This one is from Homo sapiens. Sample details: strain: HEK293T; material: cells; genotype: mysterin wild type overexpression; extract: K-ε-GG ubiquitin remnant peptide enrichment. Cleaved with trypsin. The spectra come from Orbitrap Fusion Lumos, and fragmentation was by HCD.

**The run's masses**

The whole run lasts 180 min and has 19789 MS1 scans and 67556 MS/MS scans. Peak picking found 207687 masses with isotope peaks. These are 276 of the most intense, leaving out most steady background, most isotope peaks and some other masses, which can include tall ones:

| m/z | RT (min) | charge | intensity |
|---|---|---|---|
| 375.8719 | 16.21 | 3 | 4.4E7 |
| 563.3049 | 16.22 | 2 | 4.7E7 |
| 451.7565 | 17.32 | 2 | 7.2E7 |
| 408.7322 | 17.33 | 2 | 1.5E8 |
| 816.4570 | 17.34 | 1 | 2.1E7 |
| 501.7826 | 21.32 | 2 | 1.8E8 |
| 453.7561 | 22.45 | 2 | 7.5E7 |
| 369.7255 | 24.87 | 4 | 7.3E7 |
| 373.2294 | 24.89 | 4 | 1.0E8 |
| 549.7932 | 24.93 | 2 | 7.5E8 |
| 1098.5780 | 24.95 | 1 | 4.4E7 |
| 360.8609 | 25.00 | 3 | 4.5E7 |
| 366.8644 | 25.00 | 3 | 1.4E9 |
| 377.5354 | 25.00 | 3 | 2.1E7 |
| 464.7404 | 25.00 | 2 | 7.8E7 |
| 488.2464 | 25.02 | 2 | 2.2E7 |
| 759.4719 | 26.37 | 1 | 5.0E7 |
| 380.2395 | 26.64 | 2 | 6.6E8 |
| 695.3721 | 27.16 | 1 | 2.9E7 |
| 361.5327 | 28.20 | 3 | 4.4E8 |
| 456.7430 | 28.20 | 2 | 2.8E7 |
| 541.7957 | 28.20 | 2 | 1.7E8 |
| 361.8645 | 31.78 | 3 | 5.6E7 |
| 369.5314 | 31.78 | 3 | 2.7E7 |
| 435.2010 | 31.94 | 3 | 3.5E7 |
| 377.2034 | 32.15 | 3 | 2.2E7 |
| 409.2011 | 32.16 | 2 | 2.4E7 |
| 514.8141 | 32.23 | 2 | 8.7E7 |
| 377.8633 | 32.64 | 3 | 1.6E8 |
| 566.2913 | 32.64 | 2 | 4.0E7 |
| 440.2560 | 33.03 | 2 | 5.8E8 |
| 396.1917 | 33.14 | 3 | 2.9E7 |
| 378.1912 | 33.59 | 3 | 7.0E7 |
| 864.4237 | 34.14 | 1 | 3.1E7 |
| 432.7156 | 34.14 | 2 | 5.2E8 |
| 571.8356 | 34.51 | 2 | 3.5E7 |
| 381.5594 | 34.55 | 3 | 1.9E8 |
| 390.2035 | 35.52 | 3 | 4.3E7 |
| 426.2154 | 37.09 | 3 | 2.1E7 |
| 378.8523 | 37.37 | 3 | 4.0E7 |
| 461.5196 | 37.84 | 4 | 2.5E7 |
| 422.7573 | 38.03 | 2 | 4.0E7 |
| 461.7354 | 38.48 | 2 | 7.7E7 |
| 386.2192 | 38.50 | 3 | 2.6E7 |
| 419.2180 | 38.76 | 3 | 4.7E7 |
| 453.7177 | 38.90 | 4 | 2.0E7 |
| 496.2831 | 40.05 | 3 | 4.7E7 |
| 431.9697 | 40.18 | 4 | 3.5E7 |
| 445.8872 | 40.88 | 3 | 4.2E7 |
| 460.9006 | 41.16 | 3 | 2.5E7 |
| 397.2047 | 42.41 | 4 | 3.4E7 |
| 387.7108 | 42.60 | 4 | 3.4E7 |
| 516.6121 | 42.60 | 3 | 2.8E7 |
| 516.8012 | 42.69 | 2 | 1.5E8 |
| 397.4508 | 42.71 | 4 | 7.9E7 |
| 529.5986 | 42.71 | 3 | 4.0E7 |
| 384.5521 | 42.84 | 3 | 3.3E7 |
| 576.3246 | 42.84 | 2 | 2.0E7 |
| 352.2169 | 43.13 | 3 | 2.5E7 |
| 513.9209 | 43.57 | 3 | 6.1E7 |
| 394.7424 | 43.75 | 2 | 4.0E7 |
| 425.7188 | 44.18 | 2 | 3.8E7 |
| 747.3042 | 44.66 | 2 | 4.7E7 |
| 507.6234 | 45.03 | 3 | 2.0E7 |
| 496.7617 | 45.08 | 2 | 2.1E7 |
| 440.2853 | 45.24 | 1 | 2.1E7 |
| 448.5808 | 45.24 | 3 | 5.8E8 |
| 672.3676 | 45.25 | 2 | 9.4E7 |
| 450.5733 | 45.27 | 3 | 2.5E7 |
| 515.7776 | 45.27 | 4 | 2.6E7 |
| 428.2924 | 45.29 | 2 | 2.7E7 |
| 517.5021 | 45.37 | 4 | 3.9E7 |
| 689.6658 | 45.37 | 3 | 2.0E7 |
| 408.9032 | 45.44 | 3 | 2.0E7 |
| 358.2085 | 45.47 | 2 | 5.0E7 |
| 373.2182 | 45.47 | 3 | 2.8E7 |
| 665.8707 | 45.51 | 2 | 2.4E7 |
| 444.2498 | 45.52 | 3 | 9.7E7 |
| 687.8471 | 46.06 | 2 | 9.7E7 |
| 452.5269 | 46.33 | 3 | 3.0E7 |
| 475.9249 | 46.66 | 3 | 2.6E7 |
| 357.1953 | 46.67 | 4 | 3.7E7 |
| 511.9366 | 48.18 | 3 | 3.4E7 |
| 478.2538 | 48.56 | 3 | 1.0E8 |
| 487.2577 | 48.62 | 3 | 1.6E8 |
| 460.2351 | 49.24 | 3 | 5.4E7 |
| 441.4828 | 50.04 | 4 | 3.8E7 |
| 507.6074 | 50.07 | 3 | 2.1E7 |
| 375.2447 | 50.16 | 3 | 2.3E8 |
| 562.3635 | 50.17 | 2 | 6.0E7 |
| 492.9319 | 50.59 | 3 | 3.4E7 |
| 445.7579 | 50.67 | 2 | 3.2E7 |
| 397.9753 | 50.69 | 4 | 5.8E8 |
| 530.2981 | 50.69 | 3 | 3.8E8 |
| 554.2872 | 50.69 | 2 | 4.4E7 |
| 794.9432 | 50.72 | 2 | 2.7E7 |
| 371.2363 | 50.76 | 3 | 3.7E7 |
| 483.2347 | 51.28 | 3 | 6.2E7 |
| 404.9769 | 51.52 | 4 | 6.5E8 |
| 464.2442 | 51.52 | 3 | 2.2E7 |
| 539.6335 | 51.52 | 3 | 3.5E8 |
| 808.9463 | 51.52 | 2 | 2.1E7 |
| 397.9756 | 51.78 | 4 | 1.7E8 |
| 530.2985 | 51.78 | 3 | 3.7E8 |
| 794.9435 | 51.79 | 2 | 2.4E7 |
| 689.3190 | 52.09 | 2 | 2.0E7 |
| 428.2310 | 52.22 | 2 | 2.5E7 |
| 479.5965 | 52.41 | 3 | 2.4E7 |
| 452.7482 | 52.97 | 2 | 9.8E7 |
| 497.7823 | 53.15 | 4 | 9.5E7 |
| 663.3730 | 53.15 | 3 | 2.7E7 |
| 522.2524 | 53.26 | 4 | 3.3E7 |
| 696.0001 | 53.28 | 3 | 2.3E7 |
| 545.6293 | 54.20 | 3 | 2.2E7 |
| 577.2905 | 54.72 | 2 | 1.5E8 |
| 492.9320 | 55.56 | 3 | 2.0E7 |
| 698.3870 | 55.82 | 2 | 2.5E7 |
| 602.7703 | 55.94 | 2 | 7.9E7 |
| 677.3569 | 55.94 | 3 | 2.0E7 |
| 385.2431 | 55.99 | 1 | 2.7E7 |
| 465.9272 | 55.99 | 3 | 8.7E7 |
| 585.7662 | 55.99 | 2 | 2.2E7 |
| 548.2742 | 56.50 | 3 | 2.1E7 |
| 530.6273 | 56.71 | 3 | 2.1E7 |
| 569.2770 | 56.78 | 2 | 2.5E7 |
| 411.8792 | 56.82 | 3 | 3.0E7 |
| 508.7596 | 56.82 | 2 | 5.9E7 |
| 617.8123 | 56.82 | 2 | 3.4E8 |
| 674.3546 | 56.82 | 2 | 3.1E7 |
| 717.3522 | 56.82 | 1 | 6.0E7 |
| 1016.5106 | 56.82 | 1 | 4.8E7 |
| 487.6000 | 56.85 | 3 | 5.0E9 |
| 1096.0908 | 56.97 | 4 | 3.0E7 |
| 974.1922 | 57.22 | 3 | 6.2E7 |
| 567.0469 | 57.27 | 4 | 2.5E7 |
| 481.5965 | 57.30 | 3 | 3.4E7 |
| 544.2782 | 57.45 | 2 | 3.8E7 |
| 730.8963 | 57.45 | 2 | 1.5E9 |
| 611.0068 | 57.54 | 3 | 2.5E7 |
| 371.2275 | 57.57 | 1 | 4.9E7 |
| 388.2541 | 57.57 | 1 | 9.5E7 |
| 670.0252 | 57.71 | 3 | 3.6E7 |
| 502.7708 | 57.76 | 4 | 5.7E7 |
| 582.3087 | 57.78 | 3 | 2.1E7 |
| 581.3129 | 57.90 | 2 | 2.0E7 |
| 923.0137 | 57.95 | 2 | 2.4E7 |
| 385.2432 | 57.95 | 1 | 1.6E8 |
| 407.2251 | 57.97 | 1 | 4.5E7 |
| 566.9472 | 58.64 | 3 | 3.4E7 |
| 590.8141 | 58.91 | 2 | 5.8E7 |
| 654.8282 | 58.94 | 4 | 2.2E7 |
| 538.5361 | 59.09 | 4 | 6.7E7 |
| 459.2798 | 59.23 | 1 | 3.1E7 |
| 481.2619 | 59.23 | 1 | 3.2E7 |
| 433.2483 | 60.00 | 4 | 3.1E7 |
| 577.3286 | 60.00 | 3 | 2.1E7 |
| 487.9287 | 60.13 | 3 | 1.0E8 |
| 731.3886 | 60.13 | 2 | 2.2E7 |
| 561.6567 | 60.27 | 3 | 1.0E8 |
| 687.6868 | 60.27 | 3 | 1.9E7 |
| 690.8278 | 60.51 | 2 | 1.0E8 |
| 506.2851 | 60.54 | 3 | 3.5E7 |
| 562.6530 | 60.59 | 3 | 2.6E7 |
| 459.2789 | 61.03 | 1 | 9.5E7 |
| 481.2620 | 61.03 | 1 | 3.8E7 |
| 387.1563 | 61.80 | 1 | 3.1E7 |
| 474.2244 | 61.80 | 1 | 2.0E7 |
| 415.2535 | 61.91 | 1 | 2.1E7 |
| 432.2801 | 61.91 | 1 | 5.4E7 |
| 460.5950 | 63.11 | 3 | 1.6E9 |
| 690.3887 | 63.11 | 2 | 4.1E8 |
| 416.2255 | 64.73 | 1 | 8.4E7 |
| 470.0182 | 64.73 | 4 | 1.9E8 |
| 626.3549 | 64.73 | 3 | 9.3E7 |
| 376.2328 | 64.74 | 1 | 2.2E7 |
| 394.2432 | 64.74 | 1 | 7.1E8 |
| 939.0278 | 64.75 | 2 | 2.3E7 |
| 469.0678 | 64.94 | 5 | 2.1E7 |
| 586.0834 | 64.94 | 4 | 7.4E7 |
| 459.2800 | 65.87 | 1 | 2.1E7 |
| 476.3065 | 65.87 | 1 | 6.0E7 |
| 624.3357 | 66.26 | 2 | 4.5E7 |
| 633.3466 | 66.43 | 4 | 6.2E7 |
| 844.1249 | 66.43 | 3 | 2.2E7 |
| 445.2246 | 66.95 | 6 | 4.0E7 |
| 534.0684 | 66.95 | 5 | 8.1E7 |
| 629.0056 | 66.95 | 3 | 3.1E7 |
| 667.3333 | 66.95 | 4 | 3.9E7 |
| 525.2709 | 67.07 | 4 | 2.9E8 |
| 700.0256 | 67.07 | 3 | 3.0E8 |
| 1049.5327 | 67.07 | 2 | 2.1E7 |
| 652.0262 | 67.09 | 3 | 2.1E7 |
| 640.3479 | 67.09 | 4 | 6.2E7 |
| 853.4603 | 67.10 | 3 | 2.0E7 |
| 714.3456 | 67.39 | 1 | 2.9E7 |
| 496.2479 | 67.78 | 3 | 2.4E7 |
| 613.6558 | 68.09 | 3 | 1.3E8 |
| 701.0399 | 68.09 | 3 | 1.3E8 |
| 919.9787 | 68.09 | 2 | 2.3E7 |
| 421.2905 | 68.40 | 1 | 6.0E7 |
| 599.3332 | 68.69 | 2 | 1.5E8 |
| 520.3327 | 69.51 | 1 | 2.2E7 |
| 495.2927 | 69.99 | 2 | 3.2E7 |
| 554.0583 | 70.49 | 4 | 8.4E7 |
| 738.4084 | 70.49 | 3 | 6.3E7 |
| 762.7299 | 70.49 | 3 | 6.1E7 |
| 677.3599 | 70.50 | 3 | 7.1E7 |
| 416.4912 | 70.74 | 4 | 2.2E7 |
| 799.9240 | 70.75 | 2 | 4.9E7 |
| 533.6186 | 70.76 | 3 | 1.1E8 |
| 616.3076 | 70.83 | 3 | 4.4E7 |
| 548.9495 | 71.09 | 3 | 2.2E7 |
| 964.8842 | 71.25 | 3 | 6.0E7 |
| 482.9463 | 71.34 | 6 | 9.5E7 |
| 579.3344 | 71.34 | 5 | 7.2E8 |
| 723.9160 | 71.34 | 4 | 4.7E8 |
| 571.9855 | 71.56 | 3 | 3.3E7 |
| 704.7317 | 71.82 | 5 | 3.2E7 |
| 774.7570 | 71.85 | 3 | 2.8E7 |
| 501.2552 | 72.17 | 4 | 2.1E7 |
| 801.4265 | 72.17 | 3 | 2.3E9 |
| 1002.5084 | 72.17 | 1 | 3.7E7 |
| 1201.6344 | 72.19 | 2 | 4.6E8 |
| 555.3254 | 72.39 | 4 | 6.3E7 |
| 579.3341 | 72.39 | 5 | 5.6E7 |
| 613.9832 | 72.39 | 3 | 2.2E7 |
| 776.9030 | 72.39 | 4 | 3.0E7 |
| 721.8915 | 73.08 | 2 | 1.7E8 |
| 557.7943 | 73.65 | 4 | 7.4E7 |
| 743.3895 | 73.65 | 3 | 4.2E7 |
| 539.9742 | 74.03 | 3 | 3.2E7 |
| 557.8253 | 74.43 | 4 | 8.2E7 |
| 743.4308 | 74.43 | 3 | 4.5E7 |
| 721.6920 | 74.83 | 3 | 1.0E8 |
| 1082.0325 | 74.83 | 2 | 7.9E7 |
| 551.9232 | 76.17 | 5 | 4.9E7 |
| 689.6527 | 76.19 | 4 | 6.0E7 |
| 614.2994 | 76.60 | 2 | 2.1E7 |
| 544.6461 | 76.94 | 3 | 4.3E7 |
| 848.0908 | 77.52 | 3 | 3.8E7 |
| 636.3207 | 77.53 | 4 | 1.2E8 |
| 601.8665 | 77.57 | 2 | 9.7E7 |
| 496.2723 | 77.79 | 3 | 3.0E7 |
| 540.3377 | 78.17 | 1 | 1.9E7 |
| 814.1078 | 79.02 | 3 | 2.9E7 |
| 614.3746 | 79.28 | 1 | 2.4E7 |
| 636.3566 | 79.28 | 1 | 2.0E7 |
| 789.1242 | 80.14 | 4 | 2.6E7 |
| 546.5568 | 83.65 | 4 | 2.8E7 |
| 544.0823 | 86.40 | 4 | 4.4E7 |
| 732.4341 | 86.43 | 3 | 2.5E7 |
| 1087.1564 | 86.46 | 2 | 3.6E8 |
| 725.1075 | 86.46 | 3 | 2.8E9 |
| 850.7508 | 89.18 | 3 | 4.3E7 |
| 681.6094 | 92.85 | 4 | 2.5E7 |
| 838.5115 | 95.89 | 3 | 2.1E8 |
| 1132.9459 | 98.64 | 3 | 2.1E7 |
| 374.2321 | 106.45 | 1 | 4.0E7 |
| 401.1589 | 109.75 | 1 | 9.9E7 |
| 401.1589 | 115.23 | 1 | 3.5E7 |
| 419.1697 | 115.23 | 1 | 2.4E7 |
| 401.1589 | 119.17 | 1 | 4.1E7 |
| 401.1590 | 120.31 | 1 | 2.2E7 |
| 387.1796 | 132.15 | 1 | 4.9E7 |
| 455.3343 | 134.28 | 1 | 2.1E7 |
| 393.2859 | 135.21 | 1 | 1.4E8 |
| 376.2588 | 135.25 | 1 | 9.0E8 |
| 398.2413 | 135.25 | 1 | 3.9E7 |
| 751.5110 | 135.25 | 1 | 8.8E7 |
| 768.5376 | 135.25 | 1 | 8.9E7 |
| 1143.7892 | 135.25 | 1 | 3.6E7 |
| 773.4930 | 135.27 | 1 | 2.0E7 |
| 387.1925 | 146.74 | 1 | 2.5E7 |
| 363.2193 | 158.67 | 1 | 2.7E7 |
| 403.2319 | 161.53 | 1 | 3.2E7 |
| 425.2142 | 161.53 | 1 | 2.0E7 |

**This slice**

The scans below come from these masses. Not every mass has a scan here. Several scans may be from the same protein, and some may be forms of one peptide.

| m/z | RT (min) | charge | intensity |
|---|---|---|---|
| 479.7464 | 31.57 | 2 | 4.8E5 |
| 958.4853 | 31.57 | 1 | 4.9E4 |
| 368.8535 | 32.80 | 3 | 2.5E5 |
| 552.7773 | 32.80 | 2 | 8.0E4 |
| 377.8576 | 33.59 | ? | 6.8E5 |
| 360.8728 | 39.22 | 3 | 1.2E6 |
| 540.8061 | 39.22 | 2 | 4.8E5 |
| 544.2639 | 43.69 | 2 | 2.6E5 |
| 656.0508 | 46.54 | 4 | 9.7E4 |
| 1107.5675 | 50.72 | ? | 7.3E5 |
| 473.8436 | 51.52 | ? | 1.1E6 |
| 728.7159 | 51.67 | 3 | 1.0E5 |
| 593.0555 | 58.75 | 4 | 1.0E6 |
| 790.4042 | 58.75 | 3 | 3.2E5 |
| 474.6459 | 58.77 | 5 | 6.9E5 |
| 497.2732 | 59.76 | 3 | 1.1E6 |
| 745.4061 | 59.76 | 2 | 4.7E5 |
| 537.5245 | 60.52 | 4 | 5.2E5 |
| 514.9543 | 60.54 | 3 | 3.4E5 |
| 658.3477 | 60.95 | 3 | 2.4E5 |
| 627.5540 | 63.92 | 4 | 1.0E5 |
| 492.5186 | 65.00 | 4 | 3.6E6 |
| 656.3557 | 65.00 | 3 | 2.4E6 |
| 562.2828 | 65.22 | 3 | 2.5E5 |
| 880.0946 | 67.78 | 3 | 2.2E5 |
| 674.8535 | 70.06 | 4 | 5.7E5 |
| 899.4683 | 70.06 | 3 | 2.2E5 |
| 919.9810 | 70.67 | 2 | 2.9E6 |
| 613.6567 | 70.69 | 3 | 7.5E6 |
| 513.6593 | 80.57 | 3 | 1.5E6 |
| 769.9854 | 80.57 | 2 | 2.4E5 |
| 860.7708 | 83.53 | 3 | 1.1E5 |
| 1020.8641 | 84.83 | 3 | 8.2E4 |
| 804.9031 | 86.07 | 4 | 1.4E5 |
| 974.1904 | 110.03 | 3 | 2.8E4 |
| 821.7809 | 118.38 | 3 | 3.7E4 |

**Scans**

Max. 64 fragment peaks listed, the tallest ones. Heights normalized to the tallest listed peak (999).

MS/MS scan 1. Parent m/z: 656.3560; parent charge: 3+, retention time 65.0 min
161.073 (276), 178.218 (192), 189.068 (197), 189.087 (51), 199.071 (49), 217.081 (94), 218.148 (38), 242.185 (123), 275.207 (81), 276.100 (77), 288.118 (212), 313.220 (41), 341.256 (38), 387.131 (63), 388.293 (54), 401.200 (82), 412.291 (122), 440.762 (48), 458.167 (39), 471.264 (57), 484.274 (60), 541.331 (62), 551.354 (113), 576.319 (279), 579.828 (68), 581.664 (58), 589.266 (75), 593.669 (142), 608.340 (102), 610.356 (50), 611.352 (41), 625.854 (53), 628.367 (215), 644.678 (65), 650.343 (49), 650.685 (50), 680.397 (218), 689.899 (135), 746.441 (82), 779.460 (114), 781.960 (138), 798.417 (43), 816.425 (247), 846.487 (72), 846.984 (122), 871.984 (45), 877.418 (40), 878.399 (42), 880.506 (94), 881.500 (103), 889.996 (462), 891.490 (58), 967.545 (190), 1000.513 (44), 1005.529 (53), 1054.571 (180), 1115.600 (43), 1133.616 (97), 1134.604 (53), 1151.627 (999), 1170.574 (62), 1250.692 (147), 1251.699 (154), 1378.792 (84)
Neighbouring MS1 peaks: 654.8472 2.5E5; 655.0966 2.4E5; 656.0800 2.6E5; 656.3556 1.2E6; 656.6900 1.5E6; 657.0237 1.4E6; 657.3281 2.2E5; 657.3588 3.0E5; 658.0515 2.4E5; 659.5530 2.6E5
Peptide call: GMSEALKVPSSTVEYLKK (very strong)
Source protein: Mth938 domain-containing protein (AAMDC, Q9H7C9)
Matched peaks: 161.07 a2, 189.07 b2, 189.09 internal ST, 199.07 internal SE-H2O, 217.08 internal SE, 242.19 internal LK, 275.21 y2, 276.10 b3, 288.12 internal SEA, 313.22 internal ALK, 341.26 internal LKV, 387.13 b4-H2O, 388.29 y3, 401.20 internal SEAL, 412.29 internal ALKV, 440.76 y7^2+, 458.17 b5-H2O, 484.27 y8^2+, 551.35 y4, 576.32 y10^2+, 589.27 b6, 593.67 y16^3+, 625.85 y11^2+, 650.34 p-H2O^3+, 650.69 p-NH3^3+, 680.40 y5, 689.90 y12^2+, 746.44 y13^2+, 779.46 y6, 781.96 y14^2+, 798.42 b8-H2O, 816.43 b8, 846.49 y15^2+, 846.98 y15^2+ M+1, 880.51 y7, 890.00 y16^2+, 967.55 y8, 1000.51 b10, 1054.57 y9, 1133.62 y10-H2O, 1134.60 y10-NH3, 1151.63 y10, 1170.57 b12-H2O, 1250.69 y11, 1251.70 y11 M+1, 1378.79 y12

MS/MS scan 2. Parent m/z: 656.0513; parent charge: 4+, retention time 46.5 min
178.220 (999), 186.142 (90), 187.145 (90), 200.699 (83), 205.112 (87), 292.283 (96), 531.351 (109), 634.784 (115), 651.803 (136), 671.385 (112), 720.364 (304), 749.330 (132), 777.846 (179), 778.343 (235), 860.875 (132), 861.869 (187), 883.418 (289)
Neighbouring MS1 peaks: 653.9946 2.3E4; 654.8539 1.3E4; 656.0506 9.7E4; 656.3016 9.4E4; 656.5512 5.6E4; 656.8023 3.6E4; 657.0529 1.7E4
Peptide call: HGESGSMAVFHQTQGPSYSESK[GG]R (weak)
Source protein: Poliovirus receptor (PVR, P15151), if the peptide is right
Matched peaks: 634.78 b12^2+, 651.80 p-NH3^4+, 720.36 y5, 749.33 b14^2+, 777.85 b15^2+, 778.34 b15^2+ M+1, 860.88 b17-H2O^2+, 883.42 y6

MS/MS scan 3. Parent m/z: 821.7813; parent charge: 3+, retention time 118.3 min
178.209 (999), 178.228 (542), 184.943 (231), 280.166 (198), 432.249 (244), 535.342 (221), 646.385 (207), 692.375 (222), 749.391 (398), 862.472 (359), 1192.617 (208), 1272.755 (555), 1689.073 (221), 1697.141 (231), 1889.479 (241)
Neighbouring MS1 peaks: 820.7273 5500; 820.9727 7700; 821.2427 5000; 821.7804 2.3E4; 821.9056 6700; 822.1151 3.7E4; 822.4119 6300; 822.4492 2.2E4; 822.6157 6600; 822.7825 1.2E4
Peptide call: WTAISALEYGVPVTLIGEAVFAR (weak)
Source protein: 6-phosphogluconate dehydrogenase, decarboxylating (PGD, P52209), if the peptide is right
Matched peaks: 692.38 y6, 749.39 y7, 862.47 y8, 1272.76 y12

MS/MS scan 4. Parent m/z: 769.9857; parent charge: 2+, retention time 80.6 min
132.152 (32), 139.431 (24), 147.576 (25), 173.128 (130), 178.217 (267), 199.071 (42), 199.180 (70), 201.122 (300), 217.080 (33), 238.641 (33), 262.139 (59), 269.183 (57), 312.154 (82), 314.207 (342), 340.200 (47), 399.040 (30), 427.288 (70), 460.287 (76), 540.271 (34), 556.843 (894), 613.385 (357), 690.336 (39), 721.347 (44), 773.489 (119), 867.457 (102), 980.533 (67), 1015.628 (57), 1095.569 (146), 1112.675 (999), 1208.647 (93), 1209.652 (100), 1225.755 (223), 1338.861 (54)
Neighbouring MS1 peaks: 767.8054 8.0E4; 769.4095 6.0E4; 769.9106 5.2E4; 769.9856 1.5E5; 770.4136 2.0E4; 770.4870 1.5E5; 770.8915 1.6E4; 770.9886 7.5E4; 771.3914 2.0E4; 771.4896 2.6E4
Peptide call: SIILPK[GG]SLISVVR (very strong)
Source protein: Interferon gamma receptor 1 (IFNGR1, P15260)
Matched peaks: 173.13 a2, 201.12 b2, 314.21 b3, 427.29 b4, 460.29 y4, 556.84 y9^2+, 613.39 y10^2+, 773.49 y7, 1015.63 y8, 1112.68 y9, 1225.76 y10, 1338.86 y11

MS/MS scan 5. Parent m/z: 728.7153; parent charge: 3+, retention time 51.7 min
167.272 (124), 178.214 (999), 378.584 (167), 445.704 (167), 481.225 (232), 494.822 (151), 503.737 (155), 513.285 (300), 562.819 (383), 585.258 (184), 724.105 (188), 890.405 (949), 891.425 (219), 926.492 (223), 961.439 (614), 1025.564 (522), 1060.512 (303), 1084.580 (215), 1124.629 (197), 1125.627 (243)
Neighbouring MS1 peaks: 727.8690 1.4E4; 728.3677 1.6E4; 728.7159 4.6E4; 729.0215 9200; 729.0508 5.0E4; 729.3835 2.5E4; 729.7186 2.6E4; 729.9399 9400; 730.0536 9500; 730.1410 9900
Peptide call: K[GG]PKLSEEVVVAPNQESGMK (weak) or KPK[GG]LSEEVVVAPNQESGMK (weak)
Source protein: Zinc finger CCCH domain-containing protein 14 (ZC3H14, Q6PJT7)
Matched peaks, taking the likeliest candidate: 445.70 y8^2+, 481.23 y9^2+, 513.29 b8^2+, 562.82 b9^2+, 890.41 y8, 926.49 b7, 961.44 y9, 1025.56 b8, 1060.51 y10, 1124.63 b9, 1125.63 b9 M+1

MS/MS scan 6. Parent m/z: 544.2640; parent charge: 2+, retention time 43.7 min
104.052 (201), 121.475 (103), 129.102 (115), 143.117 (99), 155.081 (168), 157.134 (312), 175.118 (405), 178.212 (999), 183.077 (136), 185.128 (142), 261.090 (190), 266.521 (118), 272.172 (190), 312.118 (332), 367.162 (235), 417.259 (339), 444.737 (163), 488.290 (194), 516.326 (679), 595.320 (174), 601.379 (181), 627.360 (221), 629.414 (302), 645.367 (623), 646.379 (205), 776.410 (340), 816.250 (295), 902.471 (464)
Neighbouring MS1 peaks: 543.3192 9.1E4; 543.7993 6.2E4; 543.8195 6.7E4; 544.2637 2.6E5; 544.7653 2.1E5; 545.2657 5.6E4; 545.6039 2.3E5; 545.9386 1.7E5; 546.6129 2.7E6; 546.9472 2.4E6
Peptide call: [Gln->pyro-Glu]-QAEMEVK[GG]R (very strong)
Source protein: UBX domain-containing protein 4 (UBXN4, Q92575)
Matched peaks: 104.05 Imm-M, 155.08 a2, 175.12 y1, 183.08 b2, 261.09 internal EM, 312.12 b3, 417.26 y2, 516.33 y3, 627.36 y4-H2O, 645.37 y4, 776.41 y5

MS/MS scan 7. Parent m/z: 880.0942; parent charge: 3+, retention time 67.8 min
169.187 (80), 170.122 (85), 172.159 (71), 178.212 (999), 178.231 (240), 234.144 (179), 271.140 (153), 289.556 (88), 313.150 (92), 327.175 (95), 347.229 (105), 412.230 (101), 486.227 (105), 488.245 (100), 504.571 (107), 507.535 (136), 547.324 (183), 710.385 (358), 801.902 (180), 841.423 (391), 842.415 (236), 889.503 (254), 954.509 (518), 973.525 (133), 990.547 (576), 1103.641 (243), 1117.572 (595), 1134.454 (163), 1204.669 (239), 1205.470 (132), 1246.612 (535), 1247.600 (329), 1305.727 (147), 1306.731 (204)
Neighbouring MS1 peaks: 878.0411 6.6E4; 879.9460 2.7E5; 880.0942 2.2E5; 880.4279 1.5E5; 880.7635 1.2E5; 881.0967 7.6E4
Peptide call: SK[GG]ADC[Carbamidomethyl]PTMEAQTTLTTNDIVISK (strong)
Source protein: Protein Red (IK, Q13123)
Matched peaks: 234.14 y2, 313.15 b2-NH3, 347.23 y3, 889.50 y8, 973.53 y9-NH3, 990.55 y9, 1103.64 y10, 1134.45 b9, 1204.67 y11, 1205.47 b10, 1305.73 y12, 1306.73 y12 M+1

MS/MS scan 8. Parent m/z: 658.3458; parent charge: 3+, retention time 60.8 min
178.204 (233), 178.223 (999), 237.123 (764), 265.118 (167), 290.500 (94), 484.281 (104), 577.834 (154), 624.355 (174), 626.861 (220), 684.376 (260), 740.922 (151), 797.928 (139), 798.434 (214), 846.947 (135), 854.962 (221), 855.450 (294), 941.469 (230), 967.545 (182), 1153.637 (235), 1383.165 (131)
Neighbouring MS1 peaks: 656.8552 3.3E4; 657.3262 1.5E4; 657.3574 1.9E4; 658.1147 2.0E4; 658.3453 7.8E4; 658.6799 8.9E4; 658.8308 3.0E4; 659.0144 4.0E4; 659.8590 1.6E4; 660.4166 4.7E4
Peptide call: TYNNLDVSVTK[GG]ALQHR (very strong)
Source protein: 5'-AMP-activated protein kinase subunit gamma-1 (PRKAG1, P54619)
Matched peaks: 237.12 a2, 265.12 b2, 484.28 y7^2+, 624.36 y5, 626.86 y10^2+, 684.38 y11^2+, 740.92 y12^2+, 797.93 y13^2+, 798.43 y13^2+ M+1, 854.96 y14^2+, 967.55 y7, 1153.64 y9

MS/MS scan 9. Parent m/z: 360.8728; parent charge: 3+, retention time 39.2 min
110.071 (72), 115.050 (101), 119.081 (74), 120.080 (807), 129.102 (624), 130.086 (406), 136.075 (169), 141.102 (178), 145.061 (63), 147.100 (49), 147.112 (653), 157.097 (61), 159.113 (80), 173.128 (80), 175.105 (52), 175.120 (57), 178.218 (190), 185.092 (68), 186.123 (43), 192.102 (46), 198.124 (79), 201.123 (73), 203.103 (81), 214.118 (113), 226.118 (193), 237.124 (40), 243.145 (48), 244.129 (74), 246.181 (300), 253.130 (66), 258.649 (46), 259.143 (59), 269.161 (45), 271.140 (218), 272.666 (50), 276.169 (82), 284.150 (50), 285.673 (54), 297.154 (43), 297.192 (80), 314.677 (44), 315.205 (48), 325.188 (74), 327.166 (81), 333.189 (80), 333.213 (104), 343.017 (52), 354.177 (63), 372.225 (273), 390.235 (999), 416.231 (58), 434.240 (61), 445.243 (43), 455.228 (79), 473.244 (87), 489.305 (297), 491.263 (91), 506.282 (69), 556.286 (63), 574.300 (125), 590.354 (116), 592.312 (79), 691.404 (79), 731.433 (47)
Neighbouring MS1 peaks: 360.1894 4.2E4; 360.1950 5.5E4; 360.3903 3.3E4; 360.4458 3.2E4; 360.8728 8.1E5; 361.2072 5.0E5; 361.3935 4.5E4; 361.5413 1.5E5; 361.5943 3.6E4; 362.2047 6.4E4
Peptide call: FK[GG]TTVGSVK (very strong)
Source protein: AP-1 complex subunit mu-1 (AP1M1, Q9BXS5)
Matched peaks: 120.08 Imm-F, 129.10 y1-H2O, 130.09 y1-NH3, 145.06 internal GS, 147.11 y1, 157.10 internal VG, 173.13 internal TV-CO, 185.09 internal TT-H2O, 201.12 internal TV, 203.10 internal TT, 226.12 internal VGS-H2O, 237.12 b3-H2O^2+, 244.13 internal VGS, 246.18 y2, 315.21 y3-H2O, 333.21 y3, 372.23 y4-H2O, 390.24 y4, 445.24 internal K[GG]TT, 473.24 b3-H2O, 489.31 y5, 491.26 b3, 574.30 b4-H2O, 590.35 y6, 592.31 b4, 691.40 y7

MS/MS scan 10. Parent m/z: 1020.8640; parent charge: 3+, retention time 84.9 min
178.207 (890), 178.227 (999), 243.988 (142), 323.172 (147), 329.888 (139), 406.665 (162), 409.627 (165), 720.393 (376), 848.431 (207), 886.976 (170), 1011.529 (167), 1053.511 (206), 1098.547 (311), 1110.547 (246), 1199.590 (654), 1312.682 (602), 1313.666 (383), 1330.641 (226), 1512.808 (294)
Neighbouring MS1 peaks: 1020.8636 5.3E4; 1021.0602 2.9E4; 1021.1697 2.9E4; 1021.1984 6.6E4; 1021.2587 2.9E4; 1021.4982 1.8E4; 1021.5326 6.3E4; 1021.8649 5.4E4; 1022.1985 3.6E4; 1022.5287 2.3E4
Peptide call: SATLETKPESK[GG]YVSLITSYQPFSLEK (very weak) or SATLETK[GG]PESKYVSLITSYQPFSLEK (very weak)
Source protein: Interferon gamma receptor 1 (IFNGR1, P15260), if the peptide is right
Matched peaks, taking the likeliest candidate: 720.39 y6, 1011.53 y8, 1098.55 y9, 1199.59 y10, 1312.68 y11, 1512.81 y13

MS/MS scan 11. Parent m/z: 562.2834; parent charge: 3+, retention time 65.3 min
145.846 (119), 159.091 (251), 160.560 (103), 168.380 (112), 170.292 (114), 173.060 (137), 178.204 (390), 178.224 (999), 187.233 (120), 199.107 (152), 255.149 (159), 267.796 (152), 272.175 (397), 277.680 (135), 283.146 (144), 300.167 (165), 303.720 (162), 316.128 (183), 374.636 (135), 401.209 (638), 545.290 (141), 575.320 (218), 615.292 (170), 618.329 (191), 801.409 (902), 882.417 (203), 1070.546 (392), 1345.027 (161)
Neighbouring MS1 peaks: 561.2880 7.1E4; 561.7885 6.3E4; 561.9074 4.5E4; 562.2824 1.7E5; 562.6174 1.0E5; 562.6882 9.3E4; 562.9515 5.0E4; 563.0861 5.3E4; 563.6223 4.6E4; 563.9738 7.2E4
Peptide call: WLWEPTAPEKGK[GG]E (weak) or WLWEPTAPEK[GG]GKE (very weak)
Source protein: Testis-expressed protein 264 (TEX264, Q9Y6I9)
Matched peaks, taking the likeliest candidate: 159.09 Imm-W, 199.11 internal PT, 272.18 a2, 300.17 b2, 316.13 internal WE, 401.21 y6^2+, 575.32 y4, 615.29 b4, 801.41 y6, 1070.55 y9

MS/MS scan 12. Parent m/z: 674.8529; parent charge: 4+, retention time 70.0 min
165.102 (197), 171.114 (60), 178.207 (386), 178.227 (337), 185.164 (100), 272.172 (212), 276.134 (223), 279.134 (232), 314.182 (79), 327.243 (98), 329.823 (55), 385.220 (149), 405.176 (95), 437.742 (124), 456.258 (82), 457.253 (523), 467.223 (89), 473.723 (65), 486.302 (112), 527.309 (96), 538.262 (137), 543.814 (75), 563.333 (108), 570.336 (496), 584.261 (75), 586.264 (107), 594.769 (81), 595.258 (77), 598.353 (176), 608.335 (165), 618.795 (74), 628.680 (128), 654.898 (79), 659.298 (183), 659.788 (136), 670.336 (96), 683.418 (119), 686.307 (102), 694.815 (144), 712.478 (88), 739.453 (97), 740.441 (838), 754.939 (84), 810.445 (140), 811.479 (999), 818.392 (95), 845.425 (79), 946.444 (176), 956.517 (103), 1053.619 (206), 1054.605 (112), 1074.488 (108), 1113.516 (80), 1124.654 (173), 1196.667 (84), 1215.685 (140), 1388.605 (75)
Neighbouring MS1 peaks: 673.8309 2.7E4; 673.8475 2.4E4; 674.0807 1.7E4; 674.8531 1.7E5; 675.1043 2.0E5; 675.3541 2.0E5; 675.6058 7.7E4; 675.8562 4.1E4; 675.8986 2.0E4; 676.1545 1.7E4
Peptide call: FQEYHIQQNEALAAK[GG]AGLLGQPR (very strong)
Source protein: Mitochondrial import inner membrane translocase subunit Tim9 (TIMM9, Q9Y5J7)
Matched peaks: 171.11 internal GL, 272.17 y2, 276.13 b2, 314.18 internal AK[GG], 385.22 internal AAK[GG], 405.18 b3, 456.26 internal AAK[GG]A, 457.25 y4, 473.72 b7^2+, 527.31 y9^2+, 570.34 y5, 586.26 b9-NH3^2+, 594.77 b9^2+, 598.35 y11^2+, 654.90 y12^2+, 659.30 b10^2+, 683.42 y6, 686.31 b11-NH3^2+, 694.82 b11^2+, 740.44 y7, 754.94 y14^2+, 811.48 y8, 818.39 b6, 946.44 b7, 1053.62 y9, 1074.49 b8, 1124.65 y10, 1388.61 b11

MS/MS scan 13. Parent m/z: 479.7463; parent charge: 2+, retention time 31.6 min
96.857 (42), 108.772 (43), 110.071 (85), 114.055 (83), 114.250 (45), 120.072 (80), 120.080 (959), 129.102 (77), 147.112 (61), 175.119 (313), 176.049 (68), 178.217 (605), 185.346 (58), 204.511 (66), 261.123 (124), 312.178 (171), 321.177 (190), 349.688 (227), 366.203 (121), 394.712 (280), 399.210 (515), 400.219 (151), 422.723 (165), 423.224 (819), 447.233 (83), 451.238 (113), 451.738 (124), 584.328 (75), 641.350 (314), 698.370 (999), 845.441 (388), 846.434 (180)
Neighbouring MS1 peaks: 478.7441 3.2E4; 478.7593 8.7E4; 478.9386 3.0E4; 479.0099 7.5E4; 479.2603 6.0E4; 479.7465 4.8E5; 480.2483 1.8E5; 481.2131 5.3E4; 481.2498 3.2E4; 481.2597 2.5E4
Peptide call: [Acetyl]-AFGK[GG]SHR (very strong)
Source protein: TOM1-like protein 1 (TOM1L1, O75674)
Matched peaks: 110.07 Imm-H, 114.06 b1, 120.08 Imm-F, 175.12 y1, 261.12 b2, 312.18 y2, 321.18 y4^2+, 349.69 y5^2+, 399.21 y3, 423.22 y6^2+, 447.23 internal FGK[GG], 641.35 y4, 698.37 y5, 845.44 y6

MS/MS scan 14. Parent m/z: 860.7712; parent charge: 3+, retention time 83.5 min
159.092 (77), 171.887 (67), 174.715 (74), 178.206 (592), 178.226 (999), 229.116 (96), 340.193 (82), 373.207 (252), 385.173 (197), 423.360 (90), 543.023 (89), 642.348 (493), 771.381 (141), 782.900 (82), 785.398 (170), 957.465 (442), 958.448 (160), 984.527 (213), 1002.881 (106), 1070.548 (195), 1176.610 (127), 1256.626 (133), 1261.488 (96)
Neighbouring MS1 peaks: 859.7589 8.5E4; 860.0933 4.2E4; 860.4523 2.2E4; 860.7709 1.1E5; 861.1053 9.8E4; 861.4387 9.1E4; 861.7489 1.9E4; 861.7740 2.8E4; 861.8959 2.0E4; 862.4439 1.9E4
Peptide call: LDPGTEPLGTTK[GG]WLWEPTAPEK (strong)
Source protein: Testis-expressed protein 264 (TEX264, Q9Y6I9)
Matched peaks: 159.09 Imm-W, 229.12 b2, 373.21 y3, 385.17 internal PGTE, 642.35 y6, 771.38 y7, 957.47 y8, 984.53 y16^2+, 1070.55 y9, 1176.61 y20^2+, 1256.63 y10

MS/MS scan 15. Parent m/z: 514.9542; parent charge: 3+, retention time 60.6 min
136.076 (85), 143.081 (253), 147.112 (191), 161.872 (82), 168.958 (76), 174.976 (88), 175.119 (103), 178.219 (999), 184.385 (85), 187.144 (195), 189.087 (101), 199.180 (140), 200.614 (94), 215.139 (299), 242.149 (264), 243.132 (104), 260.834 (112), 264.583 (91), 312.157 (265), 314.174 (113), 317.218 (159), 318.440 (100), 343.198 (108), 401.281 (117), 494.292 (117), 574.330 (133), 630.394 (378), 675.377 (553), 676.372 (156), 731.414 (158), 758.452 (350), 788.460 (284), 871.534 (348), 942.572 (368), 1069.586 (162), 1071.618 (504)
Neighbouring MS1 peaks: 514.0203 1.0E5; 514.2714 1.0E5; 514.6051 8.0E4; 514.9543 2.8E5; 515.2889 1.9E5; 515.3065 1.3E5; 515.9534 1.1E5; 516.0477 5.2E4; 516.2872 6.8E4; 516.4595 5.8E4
Peptide call: AADTIEALQK[GG]AGIK (very strong)
Source protein: Phospholipid-transporting ATPase IH (ATP11A, P98196)
Matched peaks: 143.08 b2, 147.11 y1, 242.15 internal AGI, 317.22 y3, 630.39 y5, 758.45 y6, 871.53 y7, 942.57 y8, 1071.62 y9

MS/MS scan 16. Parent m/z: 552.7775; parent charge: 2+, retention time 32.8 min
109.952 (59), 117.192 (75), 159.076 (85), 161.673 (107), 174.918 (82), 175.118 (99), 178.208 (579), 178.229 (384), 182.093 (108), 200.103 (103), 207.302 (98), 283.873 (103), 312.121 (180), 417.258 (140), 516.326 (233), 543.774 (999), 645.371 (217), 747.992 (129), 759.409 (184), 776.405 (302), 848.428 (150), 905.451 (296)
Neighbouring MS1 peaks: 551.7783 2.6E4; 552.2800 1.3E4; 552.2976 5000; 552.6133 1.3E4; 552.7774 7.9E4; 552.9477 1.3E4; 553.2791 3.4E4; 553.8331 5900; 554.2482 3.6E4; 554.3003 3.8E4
Against scan 6, this peptide measures about 17.03 Da heavier. Recurring here: that scan's y1, y2, y3, y4 and y5. Moved by the same mass: scan 6's b2 to 200.10.
Peptide call: QAEMEVK[GG]R (very strong)
Source protein: UBX domain-containing protein 4 (UBXN4, Q92575)
Matched peaks: 175.12 y1, 182.09 b2-H2O, 200.10 b2, 312.12 b3-NH3, 417.26 y2, 516.33 y3, 543.77 p-H2O^2+, 645.37 y4, 776.41 y5, 905.45 y6

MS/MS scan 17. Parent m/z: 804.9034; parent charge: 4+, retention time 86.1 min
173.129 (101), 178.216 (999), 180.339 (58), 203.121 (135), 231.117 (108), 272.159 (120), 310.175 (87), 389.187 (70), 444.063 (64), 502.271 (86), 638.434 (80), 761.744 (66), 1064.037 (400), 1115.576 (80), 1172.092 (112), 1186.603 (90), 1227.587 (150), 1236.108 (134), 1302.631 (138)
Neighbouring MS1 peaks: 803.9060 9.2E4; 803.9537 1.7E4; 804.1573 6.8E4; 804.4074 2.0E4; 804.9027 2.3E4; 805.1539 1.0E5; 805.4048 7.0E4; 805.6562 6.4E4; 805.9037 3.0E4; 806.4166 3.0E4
Peptide call: VMSAILMENTPGSENHEDIELLQK[GG]LYK (weak)
Source protein: TOM1-like protein 1 (TOM1L1, O75674), if the peptide is right
Matched peaks: 203.12 a2, 231.12 b2, 272.16 internal SAI, 310.18 y2, 389.19 b4, 502.27 b5, 1064.04 y17^2+, 1227.59 b12-NH3, 1236.11 y20^2+

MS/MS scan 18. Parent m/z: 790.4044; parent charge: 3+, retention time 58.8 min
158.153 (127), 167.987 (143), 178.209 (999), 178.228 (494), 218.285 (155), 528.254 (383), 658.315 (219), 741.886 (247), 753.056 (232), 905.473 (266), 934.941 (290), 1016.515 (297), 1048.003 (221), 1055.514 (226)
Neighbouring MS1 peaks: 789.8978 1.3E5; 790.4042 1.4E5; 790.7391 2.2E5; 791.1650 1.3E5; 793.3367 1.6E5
Peptide call: [Acetyl]-AFGK[GG]SHRDPYATSVGHLIEK (weak)
Source protein: TOM1-like protein 1 (TOM1L1, O75674), if the peptide is right
Matched peaks: 528.25 b8^2+, 658.32 b10^2+, 905.47 y16^2+, 1055.51 b8

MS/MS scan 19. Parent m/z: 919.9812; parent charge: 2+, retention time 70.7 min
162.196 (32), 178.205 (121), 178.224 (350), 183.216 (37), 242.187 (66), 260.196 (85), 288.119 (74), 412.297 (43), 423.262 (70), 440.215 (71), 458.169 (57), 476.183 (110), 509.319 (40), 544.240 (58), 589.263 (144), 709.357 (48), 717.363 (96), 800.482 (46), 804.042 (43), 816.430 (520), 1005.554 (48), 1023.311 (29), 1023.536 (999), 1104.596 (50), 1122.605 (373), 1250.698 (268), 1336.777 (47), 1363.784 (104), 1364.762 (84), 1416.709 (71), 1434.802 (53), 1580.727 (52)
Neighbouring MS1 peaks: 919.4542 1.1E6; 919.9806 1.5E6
Against scan 1, the neutral mass is about 128.10 Da lighter. The peaks in common include scan 1's b6 and b8. Moved by the same mass: scan 1's y3 to 260.20 (y2 here), y4 to 423.26 (y3 here), y10 to 1023.54 (y9 here), y11 to 1122.61 (y10 here), y12 to 1250.70 (y11 here).
Peptide call: GMSEALKVPSSTVEYLK (strong)
Source protein: Mth938 domain-containing protein (AAMDC, Q9H7C9)
Matched peaks: 242.19 y2-H2O, 260.20 y2, 288.12 internal SEA, 423.26 y3, 458.17 b5-H2O, 476.18 b5, 589.26 b6, 717.36 b7, 816.43 b8, 1023.54 y9, 1104.60 y10-H2O, 1122.61 y10, 1250.70 y11, 1363.78 y12, 1416.71 b14, 1434.80 y13

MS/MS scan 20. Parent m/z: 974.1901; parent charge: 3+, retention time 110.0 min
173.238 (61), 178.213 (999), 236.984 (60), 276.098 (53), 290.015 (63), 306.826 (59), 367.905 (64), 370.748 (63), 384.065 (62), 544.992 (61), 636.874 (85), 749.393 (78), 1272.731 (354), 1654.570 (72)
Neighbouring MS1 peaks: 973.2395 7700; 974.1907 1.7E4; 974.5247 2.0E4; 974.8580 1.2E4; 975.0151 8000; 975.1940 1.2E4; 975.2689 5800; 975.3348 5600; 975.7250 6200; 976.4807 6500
Peptide call: GTGK[GG]WTAISALEYGVPVTLIGEAVFAR (weak)
Source protein: 6-phosphogluconate dehydrogenase, decarboxylating (PGD, P52209), if the peptide is right
Matched peaks: 636.87 y12^2+, 749.39 y7, 1272.73 y12

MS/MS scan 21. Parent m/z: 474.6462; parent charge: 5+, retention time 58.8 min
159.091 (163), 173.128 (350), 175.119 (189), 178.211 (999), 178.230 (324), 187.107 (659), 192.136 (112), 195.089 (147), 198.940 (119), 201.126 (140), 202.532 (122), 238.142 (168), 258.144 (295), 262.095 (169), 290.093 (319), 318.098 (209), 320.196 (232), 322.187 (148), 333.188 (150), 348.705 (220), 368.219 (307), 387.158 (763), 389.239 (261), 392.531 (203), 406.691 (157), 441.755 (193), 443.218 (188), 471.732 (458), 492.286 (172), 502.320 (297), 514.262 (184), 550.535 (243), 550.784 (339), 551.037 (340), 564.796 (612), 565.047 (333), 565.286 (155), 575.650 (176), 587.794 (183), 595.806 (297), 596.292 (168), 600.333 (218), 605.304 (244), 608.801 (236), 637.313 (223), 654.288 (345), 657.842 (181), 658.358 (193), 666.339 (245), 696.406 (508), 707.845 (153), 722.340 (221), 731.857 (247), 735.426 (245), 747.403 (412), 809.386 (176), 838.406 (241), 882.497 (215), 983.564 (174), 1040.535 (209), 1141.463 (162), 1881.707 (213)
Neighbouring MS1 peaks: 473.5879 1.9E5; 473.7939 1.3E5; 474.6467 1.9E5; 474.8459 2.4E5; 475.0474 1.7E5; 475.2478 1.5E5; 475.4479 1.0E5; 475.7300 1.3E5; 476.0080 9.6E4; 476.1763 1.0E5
Peptide call: [Acetyl]-AFGK[GG]SHRDPYATSVGHLIEK (strong)
Source protein: TOM1-like protein 1 (TOM1L1, O75674)
Matched peaks: 258.14 y2-H2O, 320.20 y5^2+, 348.71 y6^2+, 389.24 y3, 441.76 y8^2+, 492.29 y9^2+, 502.32 y4, 600.33 y11-H2O^2+, 696.41 y6, 882.50 y8, 983.56 y9

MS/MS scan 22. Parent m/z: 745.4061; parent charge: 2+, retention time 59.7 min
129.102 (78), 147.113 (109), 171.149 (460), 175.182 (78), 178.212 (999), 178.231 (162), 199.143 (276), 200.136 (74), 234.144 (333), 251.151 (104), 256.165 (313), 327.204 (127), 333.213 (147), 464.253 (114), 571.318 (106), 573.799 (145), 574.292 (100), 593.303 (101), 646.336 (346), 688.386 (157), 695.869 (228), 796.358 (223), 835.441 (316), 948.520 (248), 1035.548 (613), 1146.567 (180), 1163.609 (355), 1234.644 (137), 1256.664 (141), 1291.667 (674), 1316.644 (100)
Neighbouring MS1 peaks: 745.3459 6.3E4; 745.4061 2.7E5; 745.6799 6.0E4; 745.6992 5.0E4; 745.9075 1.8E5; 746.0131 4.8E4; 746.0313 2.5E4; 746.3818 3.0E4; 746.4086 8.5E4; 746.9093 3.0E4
Peptide call: VVGAQSLK[GG]EMVSK (very strong)
Source protein: 6-phosphogluconate dehydrogenase, decarboxylating (PGD, P52209)
Matched peaks: 129.10 y1-H2O, 147.11 y1, 171.15 a2, 199.14 b2, 234.14 y2, 256.17 b3, 327.20 b4, 333.21 y3, 464.25 y4, 571.32 internal QSLK[GG], 573.80 y9-NH3^2+, 646.34 y11^2+, 695.87 y12^2+, 835.44 y6, 948.52 y7, 1035.55 y8, 1163.61 y9, 1234.64 y10, 1256.66 b11, 1291.67 y11

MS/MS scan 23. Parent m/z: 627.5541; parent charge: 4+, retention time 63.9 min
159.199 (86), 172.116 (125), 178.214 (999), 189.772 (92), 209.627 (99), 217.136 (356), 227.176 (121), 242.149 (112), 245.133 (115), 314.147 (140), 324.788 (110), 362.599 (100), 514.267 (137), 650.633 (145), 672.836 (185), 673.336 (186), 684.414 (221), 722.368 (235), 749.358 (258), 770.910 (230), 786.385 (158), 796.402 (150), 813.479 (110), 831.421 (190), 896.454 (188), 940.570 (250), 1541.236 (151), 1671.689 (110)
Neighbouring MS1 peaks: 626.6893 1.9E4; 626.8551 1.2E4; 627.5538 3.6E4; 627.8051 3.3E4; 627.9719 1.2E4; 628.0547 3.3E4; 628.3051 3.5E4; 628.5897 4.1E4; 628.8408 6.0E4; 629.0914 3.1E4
Peptide call: MLQGESAEAFVAK[GG]HAMHQTGHL (weak)
Source protein: U3 small nucleolar RNA-associated protein 6 homolog (UTP6, Q9NYH9), if the peptide is right
Matched peaks: 217.14 a2, 245.13 b2, 672.84 y11^2+, 673.34 y11^2+ M+1, 722.37 y12^2+, 831.42 y14^2+

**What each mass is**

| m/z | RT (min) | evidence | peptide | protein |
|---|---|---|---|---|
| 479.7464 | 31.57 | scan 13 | [Acetyl]-AFGK[GG]SHR | TOM1L1 |
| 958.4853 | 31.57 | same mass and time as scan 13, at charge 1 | [Acetyl]-AFGK[GG]SHR | TOM1L1 |
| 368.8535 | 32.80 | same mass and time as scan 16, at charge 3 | QAEMEVK[GG]R | UBXN4 |
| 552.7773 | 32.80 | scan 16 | QAEMEVK[GG]R | UBXN4 |
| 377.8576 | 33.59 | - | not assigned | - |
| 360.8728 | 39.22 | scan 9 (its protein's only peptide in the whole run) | FK[GG]TTVGSVK | AP1M1 (rests on one peptide) |
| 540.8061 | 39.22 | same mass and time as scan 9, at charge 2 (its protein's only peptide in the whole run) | FK[GG]TTVGSVK | AP1M1 (rests on one peptide) |
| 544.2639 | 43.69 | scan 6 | [Gln->pyro-Glu]-QAEMEVK[GG]R | UBXN4 |
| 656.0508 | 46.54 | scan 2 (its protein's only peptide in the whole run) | HGESGSMAVFHQTQGPSYSESK[GG]R (uncertain) | PVR, if the peptide is right (rests on one peptide) |
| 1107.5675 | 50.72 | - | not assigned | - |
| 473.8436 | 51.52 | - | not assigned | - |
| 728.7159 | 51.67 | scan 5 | K[GG]PKLSEEVVVAPNQESGMK (site uncertain) | ZC3H14 |
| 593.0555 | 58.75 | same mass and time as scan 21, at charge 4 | [Acetyl]-AFGK[GG]SHRDPYATSVGHLIEK | TOM1L1 |
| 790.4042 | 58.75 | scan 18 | [Acetyl]-AFGK[GG]SHRDPYATSVGHLIEK (uncertain) | TOM1L1, if the peptide is right |
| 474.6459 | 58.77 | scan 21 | [Acetyl]-AFGK[GG]SHRDPYATSVGHLIEK | TOM1L1 |
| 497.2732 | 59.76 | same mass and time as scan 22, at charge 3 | VVGAQSLK[GG]EMVSK | PGD |
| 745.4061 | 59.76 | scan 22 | VVGAQSLK[GG]EMVSK | PGD |
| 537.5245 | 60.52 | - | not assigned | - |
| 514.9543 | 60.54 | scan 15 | AADTIEALQK[GG]AGIK | ATP11A |
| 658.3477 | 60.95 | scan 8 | TYNNLDVSVTK[GG]ALQHR | PRKAG1 |
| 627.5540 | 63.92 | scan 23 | MLQGESAEAFVAK[GG]HAMHQTGHL (uncertain) | UTP6, if the peptide is right |
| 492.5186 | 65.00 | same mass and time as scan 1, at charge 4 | GMSEALKVPSSTVEYLKK | AAMDC |
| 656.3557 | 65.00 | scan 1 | GMSEALKVPSSTVEYLKK | AAMDC |
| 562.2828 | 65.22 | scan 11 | WLWEPTAPEKGK[GG]E (site uncertain) | TEX264 |
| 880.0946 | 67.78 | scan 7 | SK[GG]ADC[Carbamidomethyl]PTMEAQTTLTTNDIVISK | IK |
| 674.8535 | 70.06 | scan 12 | FQEYHIQQNEALAAK[GG]AGLLGQPR | TIMM9 |
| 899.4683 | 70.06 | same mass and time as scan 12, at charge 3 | FQEYHIQQNEALAAK[GG]AGLLGQPR | TIMM9 |
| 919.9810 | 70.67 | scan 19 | GMSEALKVPSSTVEYLK | AAMDC |
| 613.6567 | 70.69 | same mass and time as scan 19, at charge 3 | GMSEALKVPSSTVEYLK | AAMDC |
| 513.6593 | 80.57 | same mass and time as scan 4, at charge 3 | SIILPK[GG]SLISVVR | IFNGR1 |
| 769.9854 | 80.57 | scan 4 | SIILPK[GG]SLISVVR | IFNGR1 |
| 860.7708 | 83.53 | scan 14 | LDPGTEPLGTTK[GG]WLWEPTAPEK | TEX264 |
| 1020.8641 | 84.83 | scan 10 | SATLETKPESK[GG]YVSLITSYQPFSLEK (only a guess) | IFNGR1, if the peptide is right |
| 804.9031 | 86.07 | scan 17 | VMSAILMENTPGSENHEDIELLQK[GG]LYK (uncertain) | TOM1L1, if the peptide is right |
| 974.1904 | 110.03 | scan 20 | GTGK[GG]WTAISALEYGVPVTLIGEAVFAR (uncertain) | PGD, if the peptide is right |
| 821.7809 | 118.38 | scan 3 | WTAISALEYGVPVTLIGEAVFAR (uncertain) | PGD, if the peptide is right |

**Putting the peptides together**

- Scans 1 and 19: 2 peptides of Mth938 domain-containing protein (AAMDC, Q9H7C9). These scans cover residues 70-87 of its 122 residues.
- Scans 11 and 14: 2 peptides of Testis-expressed protein 264 (TEX264, Q9Y6I9). These scans cover residues 289-313 of its 313 residues.
- Scans 13 and 21: 2 peptides of TOM1-like protein 1 (TOM1L1, O75674). These scans cover residues 2-21 of its 476 residues. Scans 17 and 18 may belong here too.